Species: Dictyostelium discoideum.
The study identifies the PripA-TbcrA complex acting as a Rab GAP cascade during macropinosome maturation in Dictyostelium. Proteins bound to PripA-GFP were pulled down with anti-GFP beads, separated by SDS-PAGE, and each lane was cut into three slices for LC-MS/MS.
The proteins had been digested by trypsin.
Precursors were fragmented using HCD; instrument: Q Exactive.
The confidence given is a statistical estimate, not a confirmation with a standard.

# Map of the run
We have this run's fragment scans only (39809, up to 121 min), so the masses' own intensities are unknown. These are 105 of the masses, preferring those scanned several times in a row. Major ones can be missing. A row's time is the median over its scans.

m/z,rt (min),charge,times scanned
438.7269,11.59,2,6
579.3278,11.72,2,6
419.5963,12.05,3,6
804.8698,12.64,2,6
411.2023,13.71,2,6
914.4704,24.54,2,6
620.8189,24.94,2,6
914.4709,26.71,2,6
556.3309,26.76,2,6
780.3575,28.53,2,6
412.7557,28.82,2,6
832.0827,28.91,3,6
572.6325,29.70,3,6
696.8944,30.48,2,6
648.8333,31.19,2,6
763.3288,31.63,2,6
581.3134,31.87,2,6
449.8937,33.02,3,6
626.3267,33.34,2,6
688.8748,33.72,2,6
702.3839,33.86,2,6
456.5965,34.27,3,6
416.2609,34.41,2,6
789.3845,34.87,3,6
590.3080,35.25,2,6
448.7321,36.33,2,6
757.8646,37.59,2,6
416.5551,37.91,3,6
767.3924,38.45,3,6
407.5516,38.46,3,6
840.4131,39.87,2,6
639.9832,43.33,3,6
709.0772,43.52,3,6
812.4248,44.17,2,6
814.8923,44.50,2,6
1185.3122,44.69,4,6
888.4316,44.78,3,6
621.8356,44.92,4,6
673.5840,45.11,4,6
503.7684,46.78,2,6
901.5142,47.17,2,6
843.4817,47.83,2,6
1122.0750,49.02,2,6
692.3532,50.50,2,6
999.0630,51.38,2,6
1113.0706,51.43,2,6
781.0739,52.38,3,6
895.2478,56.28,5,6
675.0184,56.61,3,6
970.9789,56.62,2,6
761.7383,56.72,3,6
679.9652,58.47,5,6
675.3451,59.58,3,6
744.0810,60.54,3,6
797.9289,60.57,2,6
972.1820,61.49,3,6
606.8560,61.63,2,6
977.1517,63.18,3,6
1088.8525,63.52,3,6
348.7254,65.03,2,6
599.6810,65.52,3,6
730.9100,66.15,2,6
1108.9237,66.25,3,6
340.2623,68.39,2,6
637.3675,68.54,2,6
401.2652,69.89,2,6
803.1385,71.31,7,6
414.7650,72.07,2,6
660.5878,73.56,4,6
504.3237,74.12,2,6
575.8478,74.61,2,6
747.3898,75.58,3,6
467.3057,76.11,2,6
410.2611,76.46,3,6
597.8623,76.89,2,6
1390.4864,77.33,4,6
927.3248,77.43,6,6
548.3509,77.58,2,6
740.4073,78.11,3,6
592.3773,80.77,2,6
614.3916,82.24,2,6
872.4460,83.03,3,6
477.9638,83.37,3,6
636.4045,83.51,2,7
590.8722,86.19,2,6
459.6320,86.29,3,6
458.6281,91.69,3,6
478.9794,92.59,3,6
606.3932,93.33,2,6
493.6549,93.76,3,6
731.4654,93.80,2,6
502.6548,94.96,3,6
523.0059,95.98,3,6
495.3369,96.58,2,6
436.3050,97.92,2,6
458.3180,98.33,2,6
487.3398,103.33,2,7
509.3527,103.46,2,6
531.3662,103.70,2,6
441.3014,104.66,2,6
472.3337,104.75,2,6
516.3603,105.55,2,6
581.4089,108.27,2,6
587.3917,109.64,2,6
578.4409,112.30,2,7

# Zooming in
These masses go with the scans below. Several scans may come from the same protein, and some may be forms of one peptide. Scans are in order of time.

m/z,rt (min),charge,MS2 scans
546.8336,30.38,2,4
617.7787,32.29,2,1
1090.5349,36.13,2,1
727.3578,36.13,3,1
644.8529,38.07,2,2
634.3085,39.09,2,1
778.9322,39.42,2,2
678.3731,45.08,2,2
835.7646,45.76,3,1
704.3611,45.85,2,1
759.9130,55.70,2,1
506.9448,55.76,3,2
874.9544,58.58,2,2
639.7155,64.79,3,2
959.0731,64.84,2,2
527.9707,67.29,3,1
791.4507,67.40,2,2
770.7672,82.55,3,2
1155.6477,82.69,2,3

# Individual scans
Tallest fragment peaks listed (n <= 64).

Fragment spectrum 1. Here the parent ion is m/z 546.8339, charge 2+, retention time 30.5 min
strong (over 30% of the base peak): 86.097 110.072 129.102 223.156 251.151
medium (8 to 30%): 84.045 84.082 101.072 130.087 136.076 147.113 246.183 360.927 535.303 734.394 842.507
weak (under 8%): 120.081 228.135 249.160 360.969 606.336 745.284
Peptide call: HINLGAQLVK (99%)
Protein: 60 kDa heat shock protein, mitochondrial (hspA, Q54J97)
Peak labels:
147.11,y(1)+
246.18,y(2)+
842.51,y(8)+
251.15,b(2)+
535.30,b(5)+
606.34,b(6)+
734.39,b(7)+
129.10,y(1)-H2O+
130.09,y(1)-NH3+
223.16,a(2)+
228.14,int(IN)
84.05,immonium Q-NH3
84.08,immonium K-NH3
86.10,immonium L/I
101.07,immonium Q
110.07,immonium H

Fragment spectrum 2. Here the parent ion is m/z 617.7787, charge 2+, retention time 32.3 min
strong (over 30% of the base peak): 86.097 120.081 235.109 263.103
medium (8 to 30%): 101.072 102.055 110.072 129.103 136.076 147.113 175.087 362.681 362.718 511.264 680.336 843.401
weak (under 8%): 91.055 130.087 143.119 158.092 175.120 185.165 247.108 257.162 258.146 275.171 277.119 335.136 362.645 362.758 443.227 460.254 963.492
Peptide call: DFEYGYNAQK (99%)
Protein: 60 kDa heat shock protein, mitochondrial (hspA, Q54J97)
Peak labels:
147.11,y(1)+
275.17,y(2)+
460.25,y(4)+
680.34,y(6)+
843.40,y(7)+
263.10,b(2)+
129.10,y(1)-H2O+
130.09,y(1)-NH3+
257.16,y(2)-H2O+
258.15,y(2)-NH3+
443.23,y(4)-NH3+
235.11,a(2)+
277.12,int(FE)
335.14,int(GYN)
101.07,immonium Q
102.06,immonium E
120.08,immonium F
136.08,immonium Y

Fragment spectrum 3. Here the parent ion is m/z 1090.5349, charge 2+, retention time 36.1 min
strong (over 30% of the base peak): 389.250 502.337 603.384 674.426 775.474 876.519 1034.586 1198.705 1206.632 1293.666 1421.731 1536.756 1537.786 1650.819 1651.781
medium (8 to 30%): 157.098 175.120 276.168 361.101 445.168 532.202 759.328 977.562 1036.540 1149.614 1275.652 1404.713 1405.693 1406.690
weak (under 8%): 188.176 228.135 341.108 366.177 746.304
Peptide call: GVASSQNDQSGDGTTTATILTR (99%)
Protein: 60 kDa heat shock protein, mitochondrial (hspA, Q54J97)
Peak labels:
175.12,y(1)+
276.17,y(2)+
389.25,y(3)+
502.34,y(4)+
603.38,y(5)+
674.43,y(6)+
775.47,y(7)+
876.52,y(8)+
977.56,y(9)+
1034.59,y(10)+
1149.61,y(11)+
1206.63,y(12)+
1293.67,y(13)+
1421.73,y(14)+
1536.76,y(15)+
157.10,b(2)+
228.14,b(3)+
759.33,b(8)+
1275.65,y(13)-H2O+
1404.71,y(14)-NH3+
445.17,int(SQND)

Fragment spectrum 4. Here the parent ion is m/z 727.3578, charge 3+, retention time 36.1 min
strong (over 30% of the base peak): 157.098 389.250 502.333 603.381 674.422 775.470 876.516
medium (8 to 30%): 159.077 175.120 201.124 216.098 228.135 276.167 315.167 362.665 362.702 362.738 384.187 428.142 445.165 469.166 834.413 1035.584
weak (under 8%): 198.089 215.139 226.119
The same neutral mass as scan 3, at another charge and at about the same time. Shared peaks include that scan's y(1)+, y(2)+, y(3)+, y(4)+, y(5)+, y(6)+, y(7)+ and y(8)+.
Peptide call: GVASSQNDQSGDGTTTATILTR (99%)
Protein: 60 kDa heat shock protein, mitochondrial (hspA, Q54J97)
Peak labels:
175.12,y(1)+
276.17,y(2)+
389.25,y(3)+
502.33,y(4)+
603.38,y(5)+
674.42,y(6)+
775.47,y(7)+
876.52,y(8)+
157.10,b(2)+
228.14,b(3)+
315.17,b(4)+
384.19,b(5)-H2O+
159.08,int(AS)
198.09,int(SQ-H2O)
215.14,int(TI)
216.10,int(SQ)
445.17,int(SQND)

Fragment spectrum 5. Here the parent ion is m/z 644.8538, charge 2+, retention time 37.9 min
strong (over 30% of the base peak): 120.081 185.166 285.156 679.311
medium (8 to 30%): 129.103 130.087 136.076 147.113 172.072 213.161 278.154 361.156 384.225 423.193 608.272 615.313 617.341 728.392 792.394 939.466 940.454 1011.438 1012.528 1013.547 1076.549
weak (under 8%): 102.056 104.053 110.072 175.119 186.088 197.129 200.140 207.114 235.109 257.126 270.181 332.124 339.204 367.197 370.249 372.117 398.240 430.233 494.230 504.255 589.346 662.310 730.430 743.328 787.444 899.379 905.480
Peptide call: VIGNLIANAM(+15.99)EK (99%)
Protein: 60 kDa heat shock protein, mitochondrial (hspA, Q54J97)
Peak labels:
147.11,y(1)+
423.19,y(3)+
494.23,y(4)+
608.27,y(5)+
679.31,y(6)+
792.39,y(7)+
905.48,y(8)+
1076.55,y(10)+
213.16,b(2)+
270.18,b(3)+
384.23,b(4)+
1013.55,b(10)+
129.10,y(1)-H2O+
130.09,y(1)-NH3+
430.23,y(4)-CH4SO+
615.31,y(6)-CH4SO+
728.39,y(7)-CH4SO+
367.20,b(4)-NH3+
185.17,a(2)+
172.07,int(GN)
186.09,int(AN)
257.13,int(ANA)
285.16,int(IGN)
398.24,int(IGNL)
102.06,immonium E
104.05,immonium M

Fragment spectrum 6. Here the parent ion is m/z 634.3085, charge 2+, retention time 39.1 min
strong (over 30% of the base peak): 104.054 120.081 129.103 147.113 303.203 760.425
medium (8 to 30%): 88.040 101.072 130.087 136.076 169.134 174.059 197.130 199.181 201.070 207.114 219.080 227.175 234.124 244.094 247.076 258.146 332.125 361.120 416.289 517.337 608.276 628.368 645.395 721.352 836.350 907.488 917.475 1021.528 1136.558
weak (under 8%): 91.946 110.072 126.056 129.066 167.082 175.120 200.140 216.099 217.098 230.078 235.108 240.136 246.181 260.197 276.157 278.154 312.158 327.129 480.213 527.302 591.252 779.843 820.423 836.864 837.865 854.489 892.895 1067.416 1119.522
Peptide call: MDNFDQTIGVK (99%)
Protein: 60 kDa heat shock protein, mitochondrial (hspA, Q54J97)
Peak labels:
147.11,y(1)+
246.18,y(2)+
303.20,y(3)+
416.29,y(4)+
517.34,y(5)+
645.40,y(6)+
760.43,y(7)+
907.49,y(8)+
1021.53,y(9)+
1136.56,y(10)+
247.08,b(2)+
361.12,b(3)+
129.10,y(1)-H2O+
130.09,y(1)-NH3+
628.37,y(6)-NH3+
1119.52,y(10)-NH3+
219.08,a(2)+
216.10,int(DQ-CO)
230.08,int(DN)
244.09,int(DQ)
88.04,immonium D
101.07,immonium Q
104.05,immonium M
120.08,immonium F

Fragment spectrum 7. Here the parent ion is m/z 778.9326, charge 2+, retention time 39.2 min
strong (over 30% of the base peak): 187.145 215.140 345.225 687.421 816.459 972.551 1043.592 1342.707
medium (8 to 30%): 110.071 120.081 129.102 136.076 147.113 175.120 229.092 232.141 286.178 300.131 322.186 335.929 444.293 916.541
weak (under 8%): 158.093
Peptide call: TIANNAGVEGSVVIGR (99%)
Protein: 60 kDa heat shock protein, mitochondrial (hspA, Q54J97)
Peak labels:
175.12,y(1)+
232.14,y(2)+
345.23,y(3)+
444.29,y(4)+
687.42,y(7)+
816.46,y(8)+
972.55,y(10)+
1043.59,y(11)+
1342.71,y(14)+
215.14,b(2)+
286.18,b(3)+
158.09,y(1)-NH3+
187.15,a(2)+
229.09,int(NN)
300.13,int(ANN)

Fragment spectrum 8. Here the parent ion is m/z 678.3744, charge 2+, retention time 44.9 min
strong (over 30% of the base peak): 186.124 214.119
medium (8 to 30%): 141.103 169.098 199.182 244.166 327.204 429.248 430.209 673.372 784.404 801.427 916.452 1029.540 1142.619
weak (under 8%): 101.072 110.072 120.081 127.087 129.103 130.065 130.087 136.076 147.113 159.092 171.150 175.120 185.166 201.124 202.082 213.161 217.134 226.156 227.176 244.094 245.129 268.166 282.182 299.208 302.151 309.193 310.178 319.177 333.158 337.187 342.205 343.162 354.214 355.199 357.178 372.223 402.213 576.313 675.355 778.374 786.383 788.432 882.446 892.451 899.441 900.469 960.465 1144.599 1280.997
Peptide call: NVILDQPFGQPK (99%)
Protein: 60 kDa heat shock protein, mitochondrial (hspA, Q54J97)
Peak labels:
147.11,y(1)+
244.17,y(2)+
372.22,y(3)+
429.25,y(4)+
576.31,y(5)+
673.37,y(6)+
337.19,y(6)++
801.43,y(7)+
916.45,y(8)+
1029.54,y(9)+
1142.62,y(10)+
214.12,b(2)+
327.20,b(3)+
129.10,y(1)-H2O+
130.09,y(1)-NH3+
226.16,y(2)-H2O+
354.21,y(3)-H2O+
355.20,y(3)-NH3+
784.40,y(7)-NH3+
309.19,b(3)-H2O+
310.18,b(3)-NH3+
186.12,a(2)+
299.21,a(3)+
185.17,int(VI-CO)
199.18,int(IL-CO)
213.16,int(VI)
217.13,int(PF-CO)
227.18,int(IL)
244.09,int(DQ)
245.13,int(PF)
302.15,int(PFG)
333.16,int(FGQ)
342.21,int(ILD)
357.18,int(LDQ)
430.21,int(QPFG)
101.07,immonium Q
120.08,immonium F

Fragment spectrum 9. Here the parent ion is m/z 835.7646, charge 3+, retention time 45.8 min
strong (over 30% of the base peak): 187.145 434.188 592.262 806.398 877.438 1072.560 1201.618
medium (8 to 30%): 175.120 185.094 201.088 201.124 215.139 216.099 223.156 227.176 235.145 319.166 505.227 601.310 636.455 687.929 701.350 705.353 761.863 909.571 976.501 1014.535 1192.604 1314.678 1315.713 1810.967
Peptide call: TISRPISSTEEISQVATISAN(+0.98)GDK (98%)
Protein: 60 kDa heat shock protein, mitochondrial (hspA, Q54J97)
Peak labels:
319.17,y(3)+
434.19,y(4)+
505.23,y(5)+
592.26,y(6)+
705.35,y(7)+
806.40,y(8)+
877.44,y(9)+
976.50,y(10)+
215.14,b(2)+
1072.56,b(10)+
1201.62,b(11)+
601.31,b(11)++
1314.68,b(12)+
187.15,a(2)+
201.12,int(IS)
216.10,int(SQ)

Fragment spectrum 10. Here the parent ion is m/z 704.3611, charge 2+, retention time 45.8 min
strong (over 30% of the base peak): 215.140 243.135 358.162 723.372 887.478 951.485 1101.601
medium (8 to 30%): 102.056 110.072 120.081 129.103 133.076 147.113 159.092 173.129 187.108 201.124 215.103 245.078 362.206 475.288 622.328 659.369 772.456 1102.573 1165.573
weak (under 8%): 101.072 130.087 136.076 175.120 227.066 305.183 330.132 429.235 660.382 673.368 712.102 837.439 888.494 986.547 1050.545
Peptide call: LEDVDITM(+15.99)LGSAK (99%)
Protein: 60 kDa heat shock protein, mitochondrial (hspA, Q54J97)
Peak labels:
147.11,y(1)+
305.18,y(3)+
362.21,y(4)+
475.29,y(5)+
622.33,y(6)+
723.37,y(7)+
951.49,y(9)+
1050.55,y(10)+
1165.57,y(11)+
243.14,b(2)+
358.16,b(3)+
129.10,y(1)-H2O+
130.09,y(1)-NH3+
201.12,y(2)-NH3+
772.46,y(8)-CH4SO+
215.14,a(2)+
187.11,int(DV-CO)
215.10,int(DV)
227.07,int(ED-H2O)
245.08,int(ED)
330.13,int(DVD)
429.24,int(VDIT)
102.06,immonium E

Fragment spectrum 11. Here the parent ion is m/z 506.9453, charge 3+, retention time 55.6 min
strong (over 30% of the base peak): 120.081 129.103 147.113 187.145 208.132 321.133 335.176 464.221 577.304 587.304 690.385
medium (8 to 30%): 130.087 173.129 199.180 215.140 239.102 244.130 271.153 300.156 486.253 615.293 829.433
Peptide call: TLKDELEIIEGMK (99%)
Protein: 60 kDa heat shock protein, mitochondrial (hspA, Q54J97)
Peak labels:
147.11,y(1)+
335.18,y(3)+
464.22,y(4)+
577.30,y(5)+
690.39,y(6)+
215.14,b(2)+
587.30,b(5)+
829.43,b(7)+
129.10,y(1)-H2O+
130.09,y(1)-NH3+
187.15,a(2)+
244.13,int(KD)
300.16,int(IEG)

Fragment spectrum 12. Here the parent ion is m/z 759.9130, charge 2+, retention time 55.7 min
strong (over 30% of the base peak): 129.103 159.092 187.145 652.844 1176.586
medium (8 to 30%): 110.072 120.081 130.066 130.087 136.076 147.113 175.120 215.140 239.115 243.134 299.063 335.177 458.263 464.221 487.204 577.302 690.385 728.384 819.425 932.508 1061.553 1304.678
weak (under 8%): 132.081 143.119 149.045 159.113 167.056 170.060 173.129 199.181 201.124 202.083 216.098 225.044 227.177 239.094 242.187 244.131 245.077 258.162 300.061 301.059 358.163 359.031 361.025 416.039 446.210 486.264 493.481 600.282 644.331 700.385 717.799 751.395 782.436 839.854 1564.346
The same neutral mass as scan 11, at another charge and at about the same time. Recurring here: scan 11's b(2)+, y(1)+, y(3)+, y(4)+, y(5)+ and y(6)+.
Peptide call: TLKDELEIIEGMK (99%)
Protein: 60 kDa heat shock protein, mitochondrial (hspA, Q54J97)
Peak labels:
147.11,y(1)+
335.18,y(3)+
464.22,y(4)+
577.30,y(5)+
690.39,y(6)+
819.43,y(7)+
932.51,y(8)+
1061.55,y(9)+
1176.59,y(10)+
1304.68,y(11)+
652.84,y(11)++
215.14,b(2)+
458.26,b(4)+
700.39,b(6)+
129.10,y(1)-H2O+
130.09,y(1)-NH3+
446.21,y(4)-H2O+
644.33,y(11)-NH3++
187.15,a(2)+
751.40,parent-NH3++
199.18,int(II-CO)
227.18,int(II)
242.19,int(LK)
243.13,int(EL)
244.13,int(KD)
245.08,int(DE)
358.16,int(DEL)
487.20,int(DELE)

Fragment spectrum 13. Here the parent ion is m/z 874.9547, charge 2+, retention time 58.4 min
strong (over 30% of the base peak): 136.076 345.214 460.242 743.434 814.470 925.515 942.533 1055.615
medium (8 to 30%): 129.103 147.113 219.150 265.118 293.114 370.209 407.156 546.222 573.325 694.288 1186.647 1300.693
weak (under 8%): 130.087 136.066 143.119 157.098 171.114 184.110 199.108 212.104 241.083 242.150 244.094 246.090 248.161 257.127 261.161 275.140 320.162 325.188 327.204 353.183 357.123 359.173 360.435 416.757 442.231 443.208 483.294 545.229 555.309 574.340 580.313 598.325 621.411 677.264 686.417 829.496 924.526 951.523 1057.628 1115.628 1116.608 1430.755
Peptide call: GVYENMIQAGIIDPTK (99%)
Protein: 60 kDa heat shock protein, mitochondrial (hspA, Q54J97)
Peak labels:
147.11,y(1)+
248.16,y(2)+
345.21,y(3)+
460.24,y(4)+
573.33,y(5)+
686.42,y(6)+
743.43,y(7)+
814.47,y(8)+
942.53,y(9)+
1055.62,y(10)+
1186.65,y(11)+
1300.69,y(12)+
157.10,b(2)+
320.16,b(3)+
694.29,b(6)+
130.09,y(1)-NH3+
327.20,y(3)-H2O+
442.23,y(4)-H2O+
555.31,y(5)-H2O+
924.53,y(9)-H2O+
546.22,b(5)-NH3+
677.26,b(6)-NH3+
129.10,a(2)+
143.12,int(GI-CO)
171.11,int(GI)
199.11,int(PT)
242.15,int(IQ)
244.09,int(EN)
246.09,int(NM)
257.13,int(QAG)
265.12,int(YE-CO)
293.11,int(YE)
370.21,int(IQAG)
407.16,int(YEN)
136.08,immonium Y

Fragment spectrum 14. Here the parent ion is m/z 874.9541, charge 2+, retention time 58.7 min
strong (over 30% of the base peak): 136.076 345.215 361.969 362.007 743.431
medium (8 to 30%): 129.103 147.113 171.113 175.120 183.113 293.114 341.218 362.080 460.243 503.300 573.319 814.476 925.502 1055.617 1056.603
The same precursor as scan 13 and at about the same time. Recurring here: scan 13's y(1)+, y(3)+, y(4)+, y(5)+, y(7)+, y(8)+ and y(10)+.
Peptide call: GVYENMIQAGIIDPTK (90%)
Protein: 60 kDa heat shock protein, mitochondrial (hspA, Q54J97)
Peak labels:
147.11,y(1)+
345.22,y(3)+
460.24,y(4)+
573.32,y(5)+
743.43,y(7)+
814.48,y(8)+
1055.62,y(10)+
925.50,y(9)-NH3+
129.10,a(2)+
171.11,int(GI)
293.11,int(YE)
136.08,immonium Y

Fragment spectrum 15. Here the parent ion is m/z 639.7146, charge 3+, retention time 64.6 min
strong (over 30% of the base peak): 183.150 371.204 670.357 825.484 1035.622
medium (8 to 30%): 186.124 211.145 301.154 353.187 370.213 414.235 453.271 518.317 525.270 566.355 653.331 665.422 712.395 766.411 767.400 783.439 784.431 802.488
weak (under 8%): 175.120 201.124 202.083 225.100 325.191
Peptide call: ISNVQQLVPILELVHSK (99%)
Protein: 60 kDa heat shock protein, mitochondrial (hspA, Q54J97)
Peak labels:
371.20,y(3)+
712.40,y(6)+
825.48,y(7)+
1035.62,y(9)+
518.32,y(9)++
201.12,b(2)+
414.24,b(4)+
670.36,b(6)+
783.44,b(7)+
525.27,b(5)-NH3+
653.33,b(6)-NH3+
766.41,b(7)-NH3+
183.15,int(PI-CO)
202.08,int(SN)
211.15,int(PI)
225.10,int(HS)
301.15,int(SNV)
453.27,int(PILE)
566.36,int(PILEL)
665.42,int(PILELV)

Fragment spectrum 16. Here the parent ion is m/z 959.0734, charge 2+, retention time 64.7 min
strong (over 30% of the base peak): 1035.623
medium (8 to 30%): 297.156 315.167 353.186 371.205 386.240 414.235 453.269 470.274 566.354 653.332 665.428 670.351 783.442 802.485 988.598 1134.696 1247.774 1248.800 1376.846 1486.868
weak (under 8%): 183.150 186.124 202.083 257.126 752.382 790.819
The same neutral mass as scan 15, at another charge and at about the same time. Recurring here: scan 15's b(4)+, b(6)+, b(7)+, y(3)+ and y(9)+.
Peptide call: ISNVQQLVPILELVHSK (90%)
Protein: 60 kDa heat shock protein, mitochondrial (hspA, Q54J97)
Peak labels:
371.21,y(3)+
470.27,y(4)+
1035.62,y(9)+
1134.70,y(10)+
1247.77,y(11)+
315.17,b(3)+
414.24,b(4)+
670.35,b(6)+
783.44,b(7)+
1486.87,y(13)-NH3+
297.16,b(3)-H2O+
653.33,b(6)-NH3+
386.24,a(4)+
202.08,int(SN)
257.13,int(QQ)
453.27,int(PILE)
566.35,int(PILEL)
665.43,int(PILELV)

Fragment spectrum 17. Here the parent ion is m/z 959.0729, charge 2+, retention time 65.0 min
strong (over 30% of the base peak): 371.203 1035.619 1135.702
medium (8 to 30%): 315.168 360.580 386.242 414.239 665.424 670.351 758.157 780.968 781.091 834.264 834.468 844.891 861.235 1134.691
Same precursor as scan 16 and at about the same time. The peaks in common include that scan's b(3)+, b(4)+, b(6)+, y(3)+, y(9)+ and y(10)+.
Peptide call: ISNVQQLVPILELVHSK (90%)
Protein: 60 kDa heat shock protein, mitochondrial (hspA, Q54J97)
Peak labels:
371.20,y(3)+
1035.62,y(9)+
1134.69,y(10)+
315.17,b(3)+
414.24,b(4)+
670.35,b(6)+
386.24,a(4)+
665.42,int(PILELV)

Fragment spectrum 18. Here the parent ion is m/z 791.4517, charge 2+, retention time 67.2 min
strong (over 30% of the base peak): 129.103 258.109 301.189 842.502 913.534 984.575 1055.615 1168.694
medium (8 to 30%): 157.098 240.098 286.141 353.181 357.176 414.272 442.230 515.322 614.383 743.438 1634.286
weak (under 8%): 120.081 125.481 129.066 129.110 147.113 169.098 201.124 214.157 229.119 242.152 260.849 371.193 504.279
Peptide call: GVEQLAAAVEVTLGPK (99%)
Protein: 60 kDa heat shock protein, mitochondrial (hspA, Q54J97)
Peak labels:
147.11,y(1)+
301.19,y(3)+
414.27,y(4)+
515.32,y(5)+
614.38,y(6)+
743.44,y(7)+
842.50,y(8)+
913.53,y(9)+
984.58,y(10)+
1055.62,y(11)+
1168.69,y(12)+
157.10,b(2)+
286.14,b(3)+
129.10,a(2)+
201.12,int(VT)
214.16,int(QL-CO)
229.12,int(VE)
240.10,int(EQ-H2O)
242.15,int(QL)
258.11,int(EQ)
353.18,int(EQL-H2O)
357.18,int(VEQ)
371.19,int(EQL)
442.23,int(EQLA)

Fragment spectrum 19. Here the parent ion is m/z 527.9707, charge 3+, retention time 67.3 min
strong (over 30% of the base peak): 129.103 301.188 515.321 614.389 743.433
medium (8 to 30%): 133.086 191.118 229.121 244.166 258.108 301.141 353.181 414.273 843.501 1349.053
The same neutral mass as scan 18, at another charge and at about the same time. The peaks in common include that scan's y(3)+, y(4)+, y(5)+, y(6)+ and y(7)+.
Peptide call: GVEQLAAAVEVTLGPK (90%)
Protein: 60 kDa heat shock protein, mitochondrial (hspA, Q54J97)
Peak labels:
244.17,y(2)+
301.19,y(3)+
414.27,y(4)+
515.32,y(5)+
614.39,y(6)+
743.43,y(7)+
129.10,a(2)+
229.12,int(VE)
258.11,int(EQ)

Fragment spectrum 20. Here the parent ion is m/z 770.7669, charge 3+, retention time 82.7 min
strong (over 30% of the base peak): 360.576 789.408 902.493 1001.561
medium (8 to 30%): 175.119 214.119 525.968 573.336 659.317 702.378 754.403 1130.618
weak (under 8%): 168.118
Peptide call: VNLQDIAVISGAQVISEELGVR (90%)
Protein: 60 kDa heat shock protein, mitochondrial (hspA, Q54J97)
Peak labels:
175.12,y(1)+
573.34,y(5)+
702.38,y(6)+
789.41,y(7)+
902.49,y(8)+
1001.56,y(9)+
214.12,b(2)+
754.40,b(7)+

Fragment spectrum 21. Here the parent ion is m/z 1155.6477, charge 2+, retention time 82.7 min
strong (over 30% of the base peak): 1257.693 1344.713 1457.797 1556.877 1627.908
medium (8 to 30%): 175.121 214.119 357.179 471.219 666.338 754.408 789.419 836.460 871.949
Same neutral mass as scan 20, in a different charge state and at about the same time. The peaks in common include that scan's b(2)+, b(7)+, y(1)+ and y(7)+.
Peptide call: VNLQDIAVISGAQVISEELGVR (90%)
Protein: 60 kDa heat shock protein, mitochondrial (hspA, Q54J97)
Peak labels:
175.12,y(1)+
789.42,y(7)+
1257.69,y(12)+
1344.71,y(13)+
1457.80,y(14)+
1556.88,y(15)+
1627.91,y(16)+
214.12,b(2)+
754.41,b(7)+
666.34,b(6)-NH3+
836.46,b(8)-NH3+
357.18,int(LQD)
471.22,int(NLQD)

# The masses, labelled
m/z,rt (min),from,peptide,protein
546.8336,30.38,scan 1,HINLGAQLVK,hspA
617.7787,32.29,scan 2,DFEYGYNAQK,hspA
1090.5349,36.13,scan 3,GVASSQNDQSGDGTTTATILTR,hspA
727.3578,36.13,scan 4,GVASSQNDQSGDGTTTATILTR,hspA
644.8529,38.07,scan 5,VIGNLIANAM(+15.99)EK,hspA
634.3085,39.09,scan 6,MDNFDQTIGVK,hspA
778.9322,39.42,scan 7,TIANNAGVEGSVVIGR,hspA
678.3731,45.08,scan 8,NVILDQPFGQPK,hspA
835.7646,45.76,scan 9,TISRPISSTEEISQVATISAN(+0.98)GDK,hspA
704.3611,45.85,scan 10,LEDVDITM(+15.99)LGSAK,hspA
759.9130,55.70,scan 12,TLKDELEIIEGMK,hspA
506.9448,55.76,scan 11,TLKDELEIIEGMK,hspA
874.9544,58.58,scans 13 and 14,GVYENMIQAGIIDPTK,hspA
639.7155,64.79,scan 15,ISNVQQLVPILELVHSK,hspA
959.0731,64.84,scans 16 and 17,ISNVQQLVPILELVHSK,hspA
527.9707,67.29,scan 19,GVEQLAAAVEVTLGPK,hspA
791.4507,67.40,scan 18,GVEQLAAAVEVTLGPK,hspA
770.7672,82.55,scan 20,VNLQDIAVISGAQVISEELGVR,hspA
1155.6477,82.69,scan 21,VNLQDIAVISGAQVISEELGVR,hspA

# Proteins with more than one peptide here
- Scans 1, 2, 3, 4, 5, 6, 7, 8, 9, 10, 11, 12, 13, 14, 15, 16, 17, 18, 19, 20 and 21: 14 peptides of 60 kDa heat shock protein, mitochondrial (hspA, Q54J97). These scans cover residues 36-51, 54-65, 83-114, 150-185, 199-211, 244-260, 303-337, 447-457, 469-484 and 490-515 of its 556 residues.